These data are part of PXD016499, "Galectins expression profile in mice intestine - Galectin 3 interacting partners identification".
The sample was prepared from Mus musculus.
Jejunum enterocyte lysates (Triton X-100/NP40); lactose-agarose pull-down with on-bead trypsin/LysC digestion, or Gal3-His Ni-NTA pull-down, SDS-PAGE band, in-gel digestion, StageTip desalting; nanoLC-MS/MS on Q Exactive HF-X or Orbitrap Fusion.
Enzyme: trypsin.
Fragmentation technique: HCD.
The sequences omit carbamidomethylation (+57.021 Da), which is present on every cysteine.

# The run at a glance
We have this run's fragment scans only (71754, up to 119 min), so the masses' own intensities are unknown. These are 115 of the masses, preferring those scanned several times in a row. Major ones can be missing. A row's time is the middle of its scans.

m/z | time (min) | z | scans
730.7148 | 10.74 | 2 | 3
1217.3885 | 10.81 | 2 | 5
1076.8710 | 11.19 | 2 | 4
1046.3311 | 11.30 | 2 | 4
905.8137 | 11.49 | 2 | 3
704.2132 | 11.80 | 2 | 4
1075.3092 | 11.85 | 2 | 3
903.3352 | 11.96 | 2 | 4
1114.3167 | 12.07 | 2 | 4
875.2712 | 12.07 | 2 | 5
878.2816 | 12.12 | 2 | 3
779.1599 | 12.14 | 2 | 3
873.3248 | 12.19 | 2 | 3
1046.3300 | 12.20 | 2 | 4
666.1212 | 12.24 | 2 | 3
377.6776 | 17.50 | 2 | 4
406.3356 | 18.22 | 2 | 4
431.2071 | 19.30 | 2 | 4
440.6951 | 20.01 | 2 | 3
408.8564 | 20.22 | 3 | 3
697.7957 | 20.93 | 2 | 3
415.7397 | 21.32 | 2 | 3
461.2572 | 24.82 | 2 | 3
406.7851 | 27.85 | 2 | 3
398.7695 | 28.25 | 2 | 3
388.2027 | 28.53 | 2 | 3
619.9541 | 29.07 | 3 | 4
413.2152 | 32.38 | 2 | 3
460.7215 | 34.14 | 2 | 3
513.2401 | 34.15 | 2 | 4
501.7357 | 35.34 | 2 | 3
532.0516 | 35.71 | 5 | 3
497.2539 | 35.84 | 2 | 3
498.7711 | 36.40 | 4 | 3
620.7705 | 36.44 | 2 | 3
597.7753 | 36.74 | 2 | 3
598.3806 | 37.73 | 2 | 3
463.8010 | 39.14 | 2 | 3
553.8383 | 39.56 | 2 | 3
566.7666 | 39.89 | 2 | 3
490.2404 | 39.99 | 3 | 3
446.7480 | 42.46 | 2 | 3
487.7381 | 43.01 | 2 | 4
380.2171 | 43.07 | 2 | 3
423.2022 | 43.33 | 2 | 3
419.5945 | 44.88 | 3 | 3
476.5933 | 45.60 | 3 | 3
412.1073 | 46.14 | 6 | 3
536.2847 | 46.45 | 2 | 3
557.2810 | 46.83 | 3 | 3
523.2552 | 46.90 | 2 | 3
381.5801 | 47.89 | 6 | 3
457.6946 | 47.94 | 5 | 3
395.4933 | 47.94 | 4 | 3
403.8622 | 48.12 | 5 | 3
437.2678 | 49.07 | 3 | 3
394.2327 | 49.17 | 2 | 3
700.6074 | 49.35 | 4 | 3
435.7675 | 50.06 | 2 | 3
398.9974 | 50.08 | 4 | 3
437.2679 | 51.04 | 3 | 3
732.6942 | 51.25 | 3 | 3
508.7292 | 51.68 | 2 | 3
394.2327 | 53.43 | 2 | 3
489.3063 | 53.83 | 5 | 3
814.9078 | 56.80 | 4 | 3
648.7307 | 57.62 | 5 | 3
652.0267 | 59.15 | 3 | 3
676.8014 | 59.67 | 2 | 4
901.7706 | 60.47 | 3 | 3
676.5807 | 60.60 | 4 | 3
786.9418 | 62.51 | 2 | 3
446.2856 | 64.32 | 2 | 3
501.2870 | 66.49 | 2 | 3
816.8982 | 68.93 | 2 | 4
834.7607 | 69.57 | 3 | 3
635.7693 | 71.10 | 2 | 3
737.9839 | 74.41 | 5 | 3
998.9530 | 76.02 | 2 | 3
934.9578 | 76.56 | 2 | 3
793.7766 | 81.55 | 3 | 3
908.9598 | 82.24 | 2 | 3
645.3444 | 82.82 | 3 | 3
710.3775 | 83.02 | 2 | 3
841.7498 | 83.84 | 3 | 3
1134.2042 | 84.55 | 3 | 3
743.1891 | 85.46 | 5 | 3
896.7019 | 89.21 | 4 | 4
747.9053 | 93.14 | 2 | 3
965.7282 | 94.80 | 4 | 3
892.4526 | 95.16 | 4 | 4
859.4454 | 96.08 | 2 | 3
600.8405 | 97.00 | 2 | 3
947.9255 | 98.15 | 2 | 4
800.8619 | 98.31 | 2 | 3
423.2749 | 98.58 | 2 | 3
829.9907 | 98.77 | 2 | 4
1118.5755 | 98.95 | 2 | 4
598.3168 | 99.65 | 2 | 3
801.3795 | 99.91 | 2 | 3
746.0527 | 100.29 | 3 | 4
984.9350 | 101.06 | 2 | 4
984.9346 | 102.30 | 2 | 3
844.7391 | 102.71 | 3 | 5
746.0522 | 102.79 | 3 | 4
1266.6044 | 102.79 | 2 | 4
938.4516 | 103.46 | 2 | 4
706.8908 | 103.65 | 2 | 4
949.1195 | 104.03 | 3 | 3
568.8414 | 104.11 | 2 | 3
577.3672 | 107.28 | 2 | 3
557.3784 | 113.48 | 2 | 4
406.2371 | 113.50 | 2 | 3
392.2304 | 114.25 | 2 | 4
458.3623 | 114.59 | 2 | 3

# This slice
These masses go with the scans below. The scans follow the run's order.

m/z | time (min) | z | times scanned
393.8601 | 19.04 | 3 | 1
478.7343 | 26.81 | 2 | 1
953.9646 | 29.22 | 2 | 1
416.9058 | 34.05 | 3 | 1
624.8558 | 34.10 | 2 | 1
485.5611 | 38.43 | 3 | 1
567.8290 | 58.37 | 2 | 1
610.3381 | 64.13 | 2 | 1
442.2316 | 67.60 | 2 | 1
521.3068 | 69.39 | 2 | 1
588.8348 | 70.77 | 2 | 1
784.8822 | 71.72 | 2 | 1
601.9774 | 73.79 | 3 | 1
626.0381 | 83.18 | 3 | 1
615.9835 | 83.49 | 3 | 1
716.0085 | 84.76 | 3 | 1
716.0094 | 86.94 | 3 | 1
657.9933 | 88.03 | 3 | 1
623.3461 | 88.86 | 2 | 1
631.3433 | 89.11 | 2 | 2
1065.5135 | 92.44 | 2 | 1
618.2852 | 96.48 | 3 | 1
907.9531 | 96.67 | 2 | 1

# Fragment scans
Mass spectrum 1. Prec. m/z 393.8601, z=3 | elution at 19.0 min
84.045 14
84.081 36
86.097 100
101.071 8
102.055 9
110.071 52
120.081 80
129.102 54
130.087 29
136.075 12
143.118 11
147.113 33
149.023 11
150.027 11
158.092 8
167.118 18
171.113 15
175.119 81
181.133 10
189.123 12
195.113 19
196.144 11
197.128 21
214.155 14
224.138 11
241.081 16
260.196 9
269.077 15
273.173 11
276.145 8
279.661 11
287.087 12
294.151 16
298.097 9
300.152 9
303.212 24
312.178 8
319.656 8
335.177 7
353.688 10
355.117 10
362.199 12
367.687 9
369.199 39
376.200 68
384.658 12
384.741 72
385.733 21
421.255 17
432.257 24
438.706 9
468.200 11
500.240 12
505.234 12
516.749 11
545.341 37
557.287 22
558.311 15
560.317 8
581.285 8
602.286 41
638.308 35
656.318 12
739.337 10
Assignments: 84.045 [imm. Q-NH3], 101.071 [imm. Q], 110.071 [imm. H], 120.081 [imm. F], 158.092 [y1-NH3], 175.119 [y1], 438.706 [y7++], 505.234 [y4], 516.749 [y9++], 602.286 [y5], 739.337 [y6]
Peptide: FGVHHPSQDR, 0.99

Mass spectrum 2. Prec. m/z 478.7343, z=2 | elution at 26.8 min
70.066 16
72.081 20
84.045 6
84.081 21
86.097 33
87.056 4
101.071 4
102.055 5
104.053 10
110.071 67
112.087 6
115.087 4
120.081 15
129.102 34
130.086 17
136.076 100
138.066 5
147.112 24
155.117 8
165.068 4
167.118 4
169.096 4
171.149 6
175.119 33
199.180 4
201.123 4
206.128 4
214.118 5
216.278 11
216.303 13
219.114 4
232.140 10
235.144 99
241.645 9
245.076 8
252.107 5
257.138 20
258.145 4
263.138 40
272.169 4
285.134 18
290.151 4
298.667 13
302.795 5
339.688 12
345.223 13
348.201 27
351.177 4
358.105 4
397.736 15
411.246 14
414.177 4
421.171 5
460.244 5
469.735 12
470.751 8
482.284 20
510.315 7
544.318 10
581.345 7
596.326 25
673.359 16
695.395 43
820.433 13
Assignments: 72.081 [imm. V], 84.045 [imm. E-H2O], 102.055 [a1], 104.053 [imm. M], 110.071 [imm. H], 112.087 [imm. R-NH3], 175.119 [y1], 245.076 [b2], 358.105 [b3-H2O], 411.246 [y3], 510.315 [y4], 581.345 [y5]
Peptide: EDMAVHVR, 0.75; else other, 0.25
Likely co-fragmented peptide: YVVNHLGR (2+), giving 232.140 [y2], 263.138 [b2], 345.223 [y3], 482.284 [y4], 596.326 [y5], 695.395 [y6]

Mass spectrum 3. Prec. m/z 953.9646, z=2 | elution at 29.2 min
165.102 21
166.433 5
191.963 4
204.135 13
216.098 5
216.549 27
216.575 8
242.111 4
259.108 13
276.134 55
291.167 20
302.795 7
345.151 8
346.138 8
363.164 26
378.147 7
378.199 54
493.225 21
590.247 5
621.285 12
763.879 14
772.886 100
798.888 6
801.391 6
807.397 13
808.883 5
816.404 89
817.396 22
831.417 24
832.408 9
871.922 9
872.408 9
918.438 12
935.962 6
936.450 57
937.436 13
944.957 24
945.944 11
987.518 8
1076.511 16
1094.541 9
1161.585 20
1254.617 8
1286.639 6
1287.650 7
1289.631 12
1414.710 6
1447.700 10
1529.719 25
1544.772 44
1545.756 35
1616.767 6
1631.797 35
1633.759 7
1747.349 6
Assignments: 204.135 [y2], 216.098 [QS internal], 259.108 [b2-NH3], 276.134 [b2], 291.167 [y3], 345.151 [b3-H2O], 346.138 [b3-NH3], 363.164 [b3], 378.199 [y4], 493.225 [y5], 621.285 [y6], 763.879 [y15-H2O++], 772.886 [y15++], 807.397 [y16-H2O++], 808.883 [b15++], 816.404 [y16++], 831.417 [y8], 871.922 [b17-H2O++], 872.408 [b17-NH3++], 944.957 [precursor-H2O++], 987.518 [y9], 1076.511 [b10], 1161.585 [y11], 1286.639 [b12], 1287.650 [b12 isotope], 1289.631 [y12], 1414.710 [b13], 1447.700 [y14], 1529.719 [b14], 1544.772 [y15], 1616.767 [b15], 1631.797 [y16]
Peptide: FQSPGTQSSRPIQDSSGK, 0.99

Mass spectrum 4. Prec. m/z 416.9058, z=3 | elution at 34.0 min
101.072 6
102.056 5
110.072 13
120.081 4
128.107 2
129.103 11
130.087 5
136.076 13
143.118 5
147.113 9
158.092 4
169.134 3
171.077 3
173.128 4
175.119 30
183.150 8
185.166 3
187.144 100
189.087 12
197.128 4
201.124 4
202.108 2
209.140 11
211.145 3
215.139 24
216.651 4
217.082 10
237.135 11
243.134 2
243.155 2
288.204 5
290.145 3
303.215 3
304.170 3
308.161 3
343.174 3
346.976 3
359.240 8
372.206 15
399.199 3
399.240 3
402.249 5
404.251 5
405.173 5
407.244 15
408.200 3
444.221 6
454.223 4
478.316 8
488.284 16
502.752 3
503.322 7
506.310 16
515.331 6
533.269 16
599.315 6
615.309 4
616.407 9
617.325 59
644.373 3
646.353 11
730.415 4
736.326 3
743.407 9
Assignments: 110.072 [imm. H], 129.103 [y1-H2O], 130.087 [y1-NH3], 147.113 [y1], 209.140 [a2], 237.135 [b2], 303.215 [y2], 372.206 [y6++], 407.244 [b4], 478.316 [a5], 506.310 [b5], 533.269 [y4], 646.353 [y5], 743.407 [y6]
Peptide: HVLGVPLDDRK, 0.99

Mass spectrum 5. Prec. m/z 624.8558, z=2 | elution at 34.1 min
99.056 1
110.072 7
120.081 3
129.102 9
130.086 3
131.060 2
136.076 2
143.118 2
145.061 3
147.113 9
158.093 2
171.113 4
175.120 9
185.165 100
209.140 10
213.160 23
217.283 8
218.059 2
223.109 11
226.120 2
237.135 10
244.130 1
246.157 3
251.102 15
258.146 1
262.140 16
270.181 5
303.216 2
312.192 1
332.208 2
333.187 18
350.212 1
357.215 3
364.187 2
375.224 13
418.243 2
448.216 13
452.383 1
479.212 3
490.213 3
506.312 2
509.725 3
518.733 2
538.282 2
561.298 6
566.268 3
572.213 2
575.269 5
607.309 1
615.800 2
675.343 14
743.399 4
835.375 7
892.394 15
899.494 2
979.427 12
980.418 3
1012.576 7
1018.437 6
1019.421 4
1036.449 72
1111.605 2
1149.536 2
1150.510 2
The same neutral mass as scan 4, in a different charge state and at about the same time. Recurring here: that scan's b2, b5, y1, y2 and y6.
Assignments: 110.072 [imm. H], 129.102 [y1-H2O], 130.086 [y1-NH3], 147.113 [y1], 209.140 [a2], 237.135 [b2], 303.216 [y2], 332.208 [b3-H2O], 350.212 [b3], 418.243 [y3], 506.312 [b5], 743.399 [y6], 899.494 [y8], 1012.576 [y9]
Peptide: HVLGVPLDDRK, 0.90
Likely co-fragmented peptide: VIGSGCNLDSAR (2+), giving 175.120 [y1], 213.160 [b2], 246.157 [y2], 270.181 [b3], 333.187 [y3], 357.215 [b4], 448.216 [y4], 561.298 [y5], 675.343 [y6], 835.375 [y7], 892.394 [y8], 979.427 [y9], 1036.449 [y10], 1149.536 [y11]

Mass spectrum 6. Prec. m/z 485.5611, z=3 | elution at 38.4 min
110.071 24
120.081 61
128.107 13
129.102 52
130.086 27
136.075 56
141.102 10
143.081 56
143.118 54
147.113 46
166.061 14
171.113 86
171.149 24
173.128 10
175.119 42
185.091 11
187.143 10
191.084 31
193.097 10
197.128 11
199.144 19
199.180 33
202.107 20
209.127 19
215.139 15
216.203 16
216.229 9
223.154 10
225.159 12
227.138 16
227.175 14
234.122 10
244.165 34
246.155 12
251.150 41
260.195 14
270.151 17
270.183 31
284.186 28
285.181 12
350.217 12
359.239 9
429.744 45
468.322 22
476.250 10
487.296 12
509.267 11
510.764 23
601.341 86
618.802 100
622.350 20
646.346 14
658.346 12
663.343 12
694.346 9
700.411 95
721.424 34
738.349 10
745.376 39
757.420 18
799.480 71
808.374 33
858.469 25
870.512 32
Assignments: 120.081 [imm. F], 175.119 [y1], 191.084 [a2], 510.764 [y8++], 618.802 [y10++]
Peptide: SMSELRDQEFGR, 0.90
Likely co-fragmented peptide: VAVVNQIAR (2+), giving 171.113 [b2], 246.155 [y2], 270.183 [b3], 359.239 [y3], 487.296 [y4], 601.341 [y5], 700.411 [y6], 799.480 [y7], 870.512 [y8]

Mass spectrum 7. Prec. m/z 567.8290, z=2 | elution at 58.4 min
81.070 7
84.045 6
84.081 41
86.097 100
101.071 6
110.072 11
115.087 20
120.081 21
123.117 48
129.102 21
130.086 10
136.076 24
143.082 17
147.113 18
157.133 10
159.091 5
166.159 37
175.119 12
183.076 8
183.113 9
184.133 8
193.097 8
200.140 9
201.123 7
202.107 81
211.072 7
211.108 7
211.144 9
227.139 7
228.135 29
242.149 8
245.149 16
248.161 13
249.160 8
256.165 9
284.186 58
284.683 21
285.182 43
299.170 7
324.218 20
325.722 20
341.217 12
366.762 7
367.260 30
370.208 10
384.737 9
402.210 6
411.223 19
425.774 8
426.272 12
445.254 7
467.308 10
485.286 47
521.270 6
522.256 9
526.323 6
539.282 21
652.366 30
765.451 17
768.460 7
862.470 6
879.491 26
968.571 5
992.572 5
Assignments: 84.045 [imm. Q-NH3], 84.081 [imm. K-NH3], 86.097 [imm. L/I], 101.071 [imm. Q], 115.087 [a2], 129.102 [y1-H2O], 130.086 [y1-NH3], 136.076 [imm. Y], 143.082 [b2], 147.113 [y1], 248.161 [y2], 256.165 [b3], 299.170 [AIN internal], 341.217 [INL internal], 370.208 [b4], 411.223 [y3], 521.270 [y4-H2O], 522.256 [y4-NH3], 539.282 [y4], 652.366 [y5], 765.451 [y6], 862.470 [y7-NH3], 879.491 [y7], 992.572 [y8]
Peptide: AAINLIQYTK, 0.99

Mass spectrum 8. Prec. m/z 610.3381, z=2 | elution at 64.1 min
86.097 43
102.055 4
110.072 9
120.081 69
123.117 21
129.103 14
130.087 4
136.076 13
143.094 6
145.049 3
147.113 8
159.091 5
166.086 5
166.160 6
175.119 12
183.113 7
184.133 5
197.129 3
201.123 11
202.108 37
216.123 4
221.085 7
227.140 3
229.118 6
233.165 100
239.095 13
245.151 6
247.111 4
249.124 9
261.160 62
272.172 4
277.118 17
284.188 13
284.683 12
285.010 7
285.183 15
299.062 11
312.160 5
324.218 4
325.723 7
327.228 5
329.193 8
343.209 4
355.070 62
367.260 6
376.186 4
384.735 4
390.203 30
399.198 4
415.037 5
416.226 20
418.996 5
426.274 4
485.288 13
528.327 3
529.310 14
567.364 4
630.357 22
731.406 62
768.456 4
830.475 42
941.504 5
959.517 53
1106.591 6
Assignments: 86.097 [imm. L/I], 102.055 [imm. E], 120.081 [imm. F], 175.119 [y1], 183.113 [VT-H2O internal], 201.123 [VT internal], 229.118 [EV internal], 233.165 [a2], 249.124 [FE-CO internal], 261.160 [b2], 272.172 [y2], 277.118 [FE internal], 329.193 [y3], 376.186 [FEV internal], 390.203 [b3], 399.198 [y4-NH3], 416.226 [y4], 529.310 [y5], 630.357 [y6], 731.406 [y7], 830.475 [y8], 941.504 [y9-H2O], 959.517 [y9], 1106.591 [y10]
Peptide: LFEVTTLSGPR, 0.99

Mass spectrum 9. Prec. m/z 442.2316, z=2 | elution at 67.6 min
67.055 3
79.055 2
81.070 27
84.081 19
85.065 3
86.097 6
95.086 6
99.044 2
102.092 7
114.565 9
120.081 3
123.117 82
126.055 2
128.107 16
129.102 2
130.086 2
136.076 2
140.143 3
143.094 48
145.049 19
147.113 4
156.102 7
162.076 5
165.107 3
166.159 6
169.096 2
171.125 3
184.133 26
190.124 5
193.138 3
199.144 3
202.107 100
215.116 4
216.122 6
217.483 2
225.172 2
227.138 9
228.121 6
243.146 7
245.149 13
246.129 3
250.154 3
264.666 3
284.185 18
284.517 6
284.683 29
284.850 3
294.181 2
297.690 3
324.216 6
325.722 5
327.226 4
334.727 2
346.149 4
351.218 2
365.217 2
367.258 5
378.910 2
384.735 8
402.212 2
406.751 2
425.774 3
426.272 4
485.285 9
Assignments: 84.081 [imm. K-NH3], 86.097 [imm. L/I], 120.081 [imm. F], 128.107 [a1], 129.102 [y1-H2O], 130.086 [y1-NH3], 136.076 [imm. Y], 147.113 [y1], 156.102 [b1], 199.144 [a2], 227.138 [b2], 294.181 [y2], 365.217 [y3]
Peptide: [+42.0106]-IAEYAFK, 0.40; else other, 0.60

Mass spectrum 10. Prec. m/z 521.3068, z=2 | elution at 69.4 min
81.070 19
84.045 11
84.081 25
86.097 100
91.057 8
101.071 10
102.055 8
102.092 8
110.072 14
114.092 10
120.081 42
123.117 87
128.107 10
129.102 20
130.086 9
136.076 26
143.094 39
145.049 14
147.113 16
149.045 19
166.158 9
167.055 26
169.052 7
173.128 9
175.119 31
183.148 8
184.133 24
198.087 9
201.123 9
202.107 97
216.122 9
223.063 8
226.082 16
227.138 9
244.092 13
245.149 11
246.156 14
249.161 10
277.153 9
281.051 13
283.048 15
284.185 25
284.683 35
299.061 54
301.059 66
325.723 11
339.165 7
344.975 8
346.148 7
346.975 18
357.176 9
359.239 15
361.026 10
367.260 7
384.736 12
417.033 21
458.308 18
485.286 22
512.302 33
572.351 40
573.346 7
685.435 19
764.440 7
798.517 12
Assignments: 84.045 [imm. Q-NH3], 86.097 [imm. L/I], 101.071 [a1], 175.119 [y1], 226.082 [b2-H2O], 244.092 [b2], 246.156 [y2], 339.165 [b3-H2O], 357.176 [b3], 359.239 [y3], 458.308 [y4], 512.302 [precursor-H2O++], 572.351 [y5], 685.435 [y6], 798.517 [y7]
Peptide: QDLLNVLAR, 0.99

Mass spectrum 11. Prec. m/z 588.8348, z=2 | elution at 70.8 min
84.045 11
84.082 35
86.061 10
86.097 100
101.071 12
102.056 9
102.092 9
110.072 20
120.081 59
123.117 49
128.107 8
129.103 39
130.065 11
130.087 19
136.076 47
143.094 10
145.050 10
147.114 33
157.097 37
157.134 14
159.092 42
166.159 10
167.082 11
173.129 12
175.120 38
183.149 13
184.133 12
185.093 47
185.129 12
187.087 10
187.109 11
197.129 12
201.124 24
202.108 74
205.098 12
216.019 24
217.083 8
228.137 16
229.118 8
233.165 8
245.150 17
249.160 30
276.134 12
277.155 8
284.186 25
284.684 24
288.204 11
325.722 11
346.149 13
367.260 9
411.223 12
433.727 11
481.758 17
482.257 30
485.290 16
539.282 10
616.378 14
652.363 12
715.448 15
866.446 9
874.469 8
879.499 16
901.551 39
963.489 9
Relative to scan 7, this peptide measures about 42.01 Da heavier. Recurring here: scan 7's y1, y3, y4, y5 and y7. Shifted by that mass: scan 7's b2 to 185.093.
Assignments: 84.045 [imm. Q-NH3], 84.082 [imm. K-NH3], 86.061 [a1], 86.097 [imm. L/I], 101.071 [imm. Q], 129.103 [y1-H2O], 130.087 [y1-NH3], 136.076 [imm. Y], 147.114 [y1], 157.097 [a2], 167.082 [b2-H2O], 185.093 [b2], 411.223 [y3], 539.282 [y4], 652.363 [y5], 879.499 [y7]
Peptide: [+42.0106]-AAINLIQYTK, 0.80; else other, 0.20

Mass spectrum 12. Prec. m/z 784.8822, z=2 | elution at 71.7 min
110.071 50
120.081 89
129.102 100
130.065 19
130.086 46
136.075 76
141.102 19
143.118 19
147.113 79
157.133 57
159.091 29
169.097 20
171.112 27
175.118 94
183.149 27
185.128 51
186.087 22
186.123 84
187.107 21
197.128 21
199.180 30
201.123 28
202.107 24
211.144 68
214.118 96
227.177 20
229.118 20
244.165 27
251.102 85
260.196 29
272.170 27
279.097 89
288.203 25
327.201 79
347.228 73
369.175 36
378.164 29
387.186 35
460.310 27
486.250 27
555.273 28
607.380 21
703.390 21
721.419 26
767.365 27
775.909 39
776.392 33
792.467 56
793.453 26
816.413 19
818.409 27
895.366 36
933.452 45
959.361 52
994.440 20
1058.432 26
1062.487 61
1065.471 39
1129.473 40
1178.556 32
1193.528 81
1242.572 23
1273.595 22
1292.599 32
Assignments: 120.081 [imm. F], 175.118 [y1], 186.123 [a2], 214.118 [b2], 327.201 [b3], 387.186 [AVSE internal], 895.366 [y7-CH4SO], 959.361 [y7], 994.440 [y8-CH4SO], 1058.432 [y8], 1065.471 [y9-CH4SO], 1129.473 [y9], 1178.556 [y10-CH4SO]
Peptide: NVLLAVSENFM[+15.9949]CR, 0.99

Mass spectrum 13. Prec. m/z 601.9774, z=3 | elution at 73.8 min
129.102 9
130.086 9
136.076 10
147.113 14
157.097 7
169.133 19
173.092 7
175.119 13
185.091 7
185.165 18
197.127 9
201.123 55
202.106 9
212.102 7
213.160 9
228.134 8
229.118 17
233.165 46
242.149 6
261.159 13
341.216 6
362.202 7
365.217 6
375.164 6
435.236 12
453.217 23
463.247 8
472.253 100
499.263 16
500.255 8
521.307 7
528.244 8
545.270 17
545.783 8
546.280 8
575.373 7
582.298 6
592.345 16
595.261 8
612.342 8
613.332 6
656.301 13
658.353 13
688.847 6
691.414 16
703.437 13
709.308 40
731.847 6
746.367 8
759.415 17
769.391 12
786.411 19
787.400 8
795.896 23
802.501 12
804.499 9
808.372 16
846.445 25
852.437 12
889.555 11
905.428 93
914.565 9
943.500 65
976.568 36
Assignments: 136.076 [imm. Y], 175.119 [y1], 375.164 [PNY internal], 435.236 [y3], 453.217 [y7++], 528.244 [b5-NH3], 545.270 [b5], 595.261 [y4], 658.353 [b6], 709.308 [y5], 769.391 [b7-NH3], 786.411 [b7], 808.372 [y6], 905.428 [y7]
Peptide: LGPNYLQIPVNCPYR, 0.99
Likely co-fragmented peptide: DLSSVQTLLTK (2+), giving 147.113 [y1], 229.118 [b2], 575.373 [y5], 703.437 [y6], 802.501 [y7], 976.568 [y9]

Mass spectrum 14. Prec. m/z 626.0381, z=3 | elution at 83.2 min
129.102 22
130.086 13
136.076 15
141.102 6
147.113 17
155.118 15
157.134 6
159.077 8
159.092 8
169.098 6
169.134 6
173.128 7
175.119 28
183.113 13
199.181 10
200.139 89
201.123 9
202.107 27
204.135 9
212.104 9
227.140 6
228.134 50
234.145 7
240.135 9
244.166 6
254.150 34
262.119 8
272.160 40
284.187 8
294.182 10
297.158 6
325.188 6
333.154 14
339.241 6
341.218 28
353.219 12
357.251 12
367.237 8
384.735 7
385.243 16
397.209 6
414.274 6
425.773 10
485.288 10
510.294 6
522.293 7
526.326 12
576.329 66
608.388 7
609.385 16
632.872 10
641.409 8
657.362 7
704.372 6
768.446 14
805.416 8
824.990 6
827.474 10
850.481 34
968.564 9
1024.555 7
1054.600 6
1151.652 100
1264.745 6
Assignments: 129.102 [y1-H2O], 130.086 [y1-NH3], 141.102 [AP-CO internal], 147.113 [y1], 159.077 [AS internal], 169.098 [AP internal], 173.128 [SL-CO internal], 183.113 [SL-H2O internal], 200.139 [a2], 201.123 [SL internal], 204.135 [y2], 212.104 [PN internal], 228.134 [b2], 254.150 [IAS-H2O internal], 272.160 [IAS internal], 325.188 [IPN internal], 341.218 [b3], 385.243 [LIAS internal], 414.274 [y4], 576.329 [y11++], 632.872 [y12++], 641.409 [y6], 768.446 [y15++], 824.990 [y16++], 827.474 [y8], 1054.600 [y10], 1151.652 [y11], 1264.745 [y12]
Peptide: NLIASLIPNIADRAPIGK, 0.99

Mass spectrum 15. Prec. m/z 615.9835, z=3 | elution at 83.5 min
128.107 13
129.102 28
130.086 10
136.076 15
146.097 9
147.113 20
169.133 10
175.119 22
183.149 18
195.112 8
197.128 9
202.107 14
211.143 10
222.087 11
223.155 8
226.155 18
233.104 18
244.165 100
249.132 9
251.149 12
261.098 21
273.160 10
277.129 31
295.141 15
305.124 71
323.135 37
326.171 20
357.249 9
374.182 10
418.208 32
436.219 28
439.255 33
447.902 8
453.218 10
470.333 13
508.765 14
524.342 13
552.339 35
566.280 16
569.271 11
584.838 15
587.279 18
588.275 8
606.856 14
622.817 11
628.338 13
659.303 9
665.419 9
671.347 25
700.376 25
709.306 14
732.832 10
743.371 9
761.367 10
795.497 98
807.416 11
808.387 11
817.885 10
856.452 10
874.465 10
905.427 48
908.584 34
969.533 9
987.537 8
Assignments: 128.107 [a1], 136.076 [imm. Y], 175.119 [y1], 195.112 [b2-H2O], 418.208 [y3-NH3], 453.218 [y7++], 569.271 [b5-H2O], 587.279 [b5], 700.376 [b6], 709.306 [y5], 808.387 [y6], 905.427 [y7]
Peptide: [+42.0106]-LGPNYLQIPVNCPYR, 0.35; else other, 0.65

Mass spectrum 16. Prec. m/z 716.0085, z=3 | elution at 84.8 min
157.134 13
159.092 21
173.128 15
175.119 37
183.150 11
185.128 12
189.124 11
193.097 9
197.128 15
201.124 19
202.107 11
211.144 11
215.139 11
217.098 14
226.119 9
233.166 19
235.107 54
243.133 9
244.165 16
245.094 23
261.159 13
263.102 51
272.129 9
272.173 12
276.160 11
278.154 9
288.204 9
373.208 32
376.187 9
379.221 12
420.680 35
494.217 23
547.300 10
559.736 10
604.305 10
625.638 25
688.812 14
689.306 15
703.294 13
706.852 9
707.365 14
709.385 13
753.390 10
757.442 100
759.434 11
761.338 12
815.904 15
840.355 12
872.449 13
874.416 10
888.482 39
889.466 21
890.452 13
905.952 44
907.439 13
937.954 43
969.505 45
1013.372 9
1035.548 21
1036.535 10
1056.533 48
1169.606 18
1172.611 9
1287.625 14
Assignments: 175.119 [y1], 272.129 [b3], 379.221 [y6++], 547.300 [y4], 625.638 [y15+++], 703.294 [PM[+15.9949]TEID internal], 757.442 [y6], 815.904 [y13++], 888.482 [y7], 905.952 [y15-CH4SO++], 937.954 [y15++], 1035.548 [y8], 1172.611 [y9], 1287.625 [y10]
Peptide: GDVPM[+15.9949]TEIDHFMPLLMQR, 0.99

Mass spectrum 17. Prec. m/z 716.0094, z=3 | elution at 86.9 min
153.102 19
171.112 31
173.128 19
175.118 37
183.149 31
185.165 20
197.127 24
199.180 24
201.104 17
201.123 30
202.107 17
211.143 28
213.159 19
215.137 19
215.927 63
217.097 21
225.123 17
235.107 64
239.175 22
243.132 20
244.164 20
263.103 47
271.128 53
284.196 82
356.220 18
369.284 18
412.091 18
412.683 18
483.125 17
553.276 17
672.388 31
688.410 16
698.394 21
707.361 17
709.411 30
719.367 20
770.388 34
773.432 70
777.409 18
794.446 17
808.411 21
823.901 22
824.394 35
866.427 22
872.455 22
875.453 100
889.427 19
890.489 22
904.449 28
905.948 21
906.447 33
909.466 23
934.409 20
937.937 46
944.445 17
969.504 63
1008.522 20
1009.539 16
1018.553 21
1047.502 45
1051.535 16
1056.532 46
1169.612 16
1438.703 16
Assignments: 175.118 [y1], 217.097 [y3-NH3++], 773.432 [y6], 823.901 [y13++], 889.427 [y14++], 905.948 [y15-CH4SO++], 906.447 [y15-CH4SO++ isotope], 937.937 [y15++], 1051.535 [y8]
Peptide: GDVPMTEIDHFMPLLM[+15.9949]QR, 0.90

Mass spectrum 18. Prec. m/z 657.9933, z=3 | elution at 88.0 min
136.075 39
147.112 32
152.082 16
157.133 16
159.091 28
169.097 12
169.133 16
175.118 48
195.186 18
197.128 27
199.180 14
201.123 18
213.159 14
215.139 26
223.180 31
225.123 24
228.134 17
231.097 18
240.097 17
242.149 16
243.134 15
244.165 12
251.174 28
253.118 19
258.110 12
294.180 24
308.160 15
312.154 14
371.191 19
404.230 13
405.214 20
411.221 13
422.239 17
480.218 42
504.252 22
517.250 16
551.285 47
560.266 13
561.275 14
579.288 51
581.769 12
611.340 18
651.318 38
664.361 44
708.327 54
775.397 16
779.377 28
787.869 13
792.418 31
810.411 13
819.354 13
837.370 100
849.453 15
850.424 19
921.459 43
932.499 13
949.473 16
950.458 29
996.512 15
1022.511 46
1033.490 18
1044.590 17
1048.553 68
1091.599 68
Assignments: 147.112 [y1], 152.082 [a1], 197.128 [LT-H2O internal], 215.139 [LT internal], 225.123 [EL-H2O internal], 231.097 [TE internal], 240.097 [EQ-H2O internal], 242.149 [QL internal], 243.134 [EL internal], 258.110 [EQ internal], 294.180 [y2], 371.191 [EQL internal], 404.230 [y3-H2O], 405.214 [y3-NH3], 422.239 [y3], 480.218 [b4], 517.250 [b9-H2O++], 551.285 [y4], 561.275 [b5-H2O], 579.288 [b5], 581.769 [b10-H2O++], 664.361 [y5], 708.327 [b6], 775.397 [y6-NH3], 792.418 [y6], 819.354 [b7-H2O], 837.370 [b7], 921.459 [y7], 950.458 [b8], 1022.511 [y8], 1033.490 [b9-H2O]
Peptide: [+42.0106]-HTQAVEELTEQLEQFK, 0.50; else other, 0.50

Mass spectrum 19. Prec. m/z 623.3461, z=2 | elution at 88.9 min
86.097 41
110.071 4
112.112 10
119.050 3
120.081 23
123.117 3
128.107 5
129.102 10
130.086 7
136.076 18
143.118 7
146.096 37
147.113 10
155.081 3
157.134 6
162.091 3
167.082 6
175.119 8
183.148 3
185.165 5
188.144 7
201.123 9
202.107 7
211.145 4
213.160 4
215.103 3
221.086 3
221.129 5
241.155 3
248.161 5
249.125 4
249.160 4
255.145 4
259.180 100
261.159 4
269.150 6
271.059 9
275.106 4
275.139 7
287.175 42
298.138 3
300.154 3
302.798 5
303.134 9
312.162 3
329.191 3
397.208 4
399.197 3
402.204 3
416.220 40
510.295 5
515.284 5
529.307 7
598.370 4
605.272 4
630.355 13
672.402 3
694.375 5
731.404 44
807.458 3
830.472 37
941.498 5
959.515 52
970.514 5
Against scan 8, the neutral mass is about 26.02 Da heavier. Shared peaks include scan 8's y1, y3, y5, y6, y7 and y9. Moved by the same mass: that scan's b2 to 287.175, b3 to 416.220.
Assignments: 86.097 [imm. L/I], 112.112 [a1], 120.081 [imm. F], 155.081 [GP internal], 175.119 [y1], 201.123 [VT internal], 255.145 [y2-NH3], 259.180 [a2], 287.175 [b2], 312.162 [y3-NH3], 329.191 [y3], 399.197 [y4-NH3], 416.220 [b3], 515.284 [b4], 529.307 [y5], 630.355 [y6], 731.404 [y7], 830.472 [b7], 941.498 [y9-H2O], 959.515 [y9]
Peptide: [+26.0157]-LFEVTTLSGPR, 0.80; else other, 0.20

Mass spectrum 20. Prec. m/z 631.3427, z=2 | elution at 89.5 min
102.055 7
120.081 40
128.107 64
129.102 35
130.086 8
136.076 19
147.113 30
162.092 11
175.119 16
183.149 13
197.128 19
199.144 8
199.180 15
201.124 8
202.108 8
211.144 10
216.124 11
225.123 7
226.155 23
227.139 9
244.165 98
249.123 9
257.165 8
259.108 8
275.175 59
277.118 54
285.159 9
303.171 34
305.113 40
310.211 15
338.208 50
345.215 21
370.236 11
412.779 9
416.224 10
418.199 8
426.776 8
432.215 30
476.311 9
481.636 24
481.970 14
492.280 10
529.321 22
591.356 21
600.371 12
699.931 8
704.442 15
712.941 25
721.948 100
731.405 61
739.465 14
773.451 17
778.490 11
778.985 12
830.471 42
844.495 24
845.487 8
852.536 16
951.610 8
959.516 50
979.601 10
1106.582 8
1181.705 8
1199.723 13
Relative to scan 8, the neutral mass is about 42.01 Da heavier. Recurring here: scan 8's y1, y4, y7, y8, y9 and y10. Moved by the same mass: that scan's b2 to 303.171, b3 to 432.215.
Assignments: 102.055 [imm. E], 120.081 [imm. F], 128.107 [a1], 175.119 [y1], 275.175 [a2], 285.159 [b2-H2O], 303.171 [b2], 416.224 [y4], 432.215 [b3], 731.405 [y7], 830.471 [y8], 959.516 [y9], 1106.582 [y10]
Peptide: [+42.0106]-LFEVTTLSGPR, 0.80; else other, 0.20

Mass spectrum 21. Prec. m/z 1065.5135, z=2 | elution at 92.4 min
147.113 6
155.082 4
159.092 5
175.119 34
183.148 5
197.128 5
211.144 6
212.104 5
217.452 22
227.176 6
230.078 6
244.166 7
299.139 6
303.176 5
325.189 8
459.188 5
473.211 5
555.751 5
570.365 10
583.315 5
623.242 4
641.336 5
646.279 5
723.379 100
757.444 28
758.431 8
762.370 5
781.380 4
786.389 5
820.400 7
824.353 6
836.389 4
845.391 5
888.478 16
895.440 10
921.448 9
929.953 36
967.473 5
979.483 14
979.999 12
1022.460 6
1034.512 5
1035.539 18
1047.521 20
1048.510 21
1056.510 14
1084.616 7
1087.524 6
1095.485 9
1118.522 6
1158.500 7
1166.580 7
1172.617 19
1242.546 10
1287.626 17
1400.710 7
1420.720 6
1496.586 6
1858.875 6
Compared with scan 16, the neutral mass is about 15.99 Da lighter. Recurring here: that scan's y1, y6, y7, y8, y9 and y10. Moved by the same mass, divided by the ion's charge: that scan's y15++ to 929.953.
Assignments: 175.119 [y1], 303.176 [y2], 459.188 [PMTE internal], 757.444 [y6], 888.478 [y7], 921.448 [y15-NH3++], 929.953 [y15++], 979.483 [y16++], 1035.539 [y8], 1056.510 [precursor-H2O++], 1095.485 [b10], 1172.617 [y9], 1242.546 [b11], 1287.626 [y10], 1400.710 [y11], 1858.875 [y15]
Peptide: GDVPMTEIDHFMPLLMQR, 0.99

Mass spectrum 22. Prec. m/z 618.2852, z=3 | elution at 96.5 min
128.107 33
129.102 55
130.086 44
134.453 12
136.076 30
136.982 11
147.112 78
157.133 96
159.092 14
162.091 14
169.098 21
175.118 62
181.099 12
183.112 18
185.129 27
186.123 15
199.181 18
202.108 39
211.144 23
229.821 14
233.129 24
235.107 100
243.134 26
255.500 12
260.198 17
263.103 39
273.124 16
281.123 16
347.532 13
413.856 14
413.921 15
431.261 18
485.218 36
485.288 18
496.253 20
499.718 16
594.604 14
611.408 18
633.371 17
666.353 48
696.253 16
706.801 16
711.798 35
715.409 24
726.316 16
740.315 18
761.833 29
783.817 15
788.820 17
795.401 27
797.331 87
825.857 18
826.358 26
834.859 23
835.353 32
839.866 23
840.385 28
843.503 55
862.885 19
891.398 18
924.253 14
Assignments: 129.102 [y1-H2O], 130.086 [y1-NH3], 136.076 [imm. Y], 147.112 [y1], 157.133 [a2], 185.129 [b2], 260.198 [y2], 431.261 [y4], 594.604 [y14+++], 740.315 [b6], 825.857 [y13-H2O++], 826.358 [y13-NH3++], 834.859 [y13++], 891.398 [y14++]
Peptide: ALEQFLQEYFDGNLK, carrying a calcium ion in place of two protons (+37.947 Da) at an undetermined site, 0.40; else other, 0.60

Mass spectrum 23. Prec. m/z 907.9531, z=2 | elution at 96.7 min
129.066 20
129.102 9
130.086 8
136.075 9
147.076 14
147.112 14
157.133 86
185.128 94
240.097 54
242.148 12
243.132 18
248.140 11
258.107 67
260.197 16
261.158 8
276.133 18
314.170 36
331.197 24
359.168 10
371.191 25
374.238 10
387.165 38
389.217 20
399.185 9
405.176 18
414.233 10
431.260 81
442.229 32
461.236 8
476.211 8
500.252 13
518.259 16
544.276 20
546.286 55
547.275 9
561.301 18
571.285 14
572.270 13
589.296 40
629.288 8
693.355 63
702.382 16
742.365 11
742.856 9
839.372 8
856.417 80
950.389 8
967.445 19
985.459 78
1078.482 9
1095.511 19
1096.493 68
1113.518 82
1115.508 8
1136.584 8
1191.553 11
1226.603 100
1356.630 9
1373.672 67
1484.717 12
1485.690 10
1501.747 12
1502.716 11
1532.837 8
Assignments: 129.102 [y1-H2O], 130.086 [y1-NH3], 136.075 [imm. Y], 147.112 [y1], 157.133 [a2], 185.128 [b2], 240.097 [EQ-H2O internal], 242.148 [LQ internal], 243.132 [LE internal], 248.140 [QF-CO internal], 258.107 [EQ internal], 260.197 [y2], 261.158 [FL internal], 276.133 [QF internal], 314.170 [b3], 371.191 [LEQ internal], 374.238 [y3], 387.165 [EQF-H2O internal], 389.217 [QFL internal], 405.176 [EQF internal], 414.233 [y4-NH3], 431.260 [y4], 442.229 [b4], 518.259 [LEQF internal], 546.286 [y5], 561.301 [a5], 571.285 [b5-H2O], 572.270 [b5-NH3], 589.296 [b5], 693.355 [y6], 702.382 [b6], 742.365 [y12-H2O++], 742.856 [y12-NH3++], 856.417 [y7], 967.445 [y8-H2O], 985.459 [y8], 1095.511 [y9-H2O], 1096.493 [y9-NH3], 1113.518 [y9], 1226.603 [y10], 1373.672 [y11]
Peptide: ALEQFLQEYFDGNLK, 0.99

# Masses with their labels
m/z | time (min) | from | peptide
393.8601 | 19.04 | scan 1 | FGVHHPSQDR
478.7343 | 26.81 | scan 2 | EDMAVHVR (uncertain)
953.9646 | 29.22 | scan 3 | FQSPGTQSSRPIQDSSGK
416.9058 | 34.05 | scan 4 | HVLGVPLDDRK
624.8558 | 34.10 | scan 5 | HVLGVPLDDRK
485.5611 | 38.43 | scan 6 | SMSELRDQEFGR
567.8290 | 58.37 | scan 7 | AAINLIQYTK
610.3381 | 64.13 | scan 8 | LFEVTTLSGPR
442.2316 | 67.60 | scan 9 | [+42.0106]-IAEYAFK (only a guess)
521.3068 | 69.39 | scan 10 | QDLLNVLAR
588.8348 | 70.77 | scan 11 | [+42.0106]-AAINLIQYTK (uncertain)
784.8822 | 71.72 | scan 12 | NVLLAVSENFM[+15.9949]CR
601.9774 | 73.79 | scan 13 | LGPNYLQIPVNCPYR
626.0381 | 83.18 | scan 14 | NLIASLIPNIADRAPIGK
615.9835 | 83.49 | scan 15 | [+42.0106]-LGPNYLQIPVNCPYR (only a guess)
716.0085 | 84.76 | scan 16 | GDVPM[+15.9949]TEIDHFMPLLMQR
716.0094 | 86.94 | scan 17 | GDVPMTEIDHFMPLLM[+15.9949]QR
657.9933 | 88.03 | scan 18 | [+42.0106]-HTQAVEELTEQLEQFK (only a guess)
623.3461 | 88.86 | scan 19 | [+26.0157]-LFEVTTLSGPR (uncertain)
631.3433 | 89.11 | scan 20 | [+42.0106]-LFEVTTLSGPR (uncertain)
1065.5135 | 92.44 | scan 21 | GDVPMTEIDHFMPLLMQR
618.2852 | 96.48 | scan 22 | ALEQFLQEYFDGNLK plus a calcium ion in place of two protons (+37.947 Da), site not determined (only a guess)
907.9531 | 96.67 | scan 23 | ALEQFLQEYFDGNLK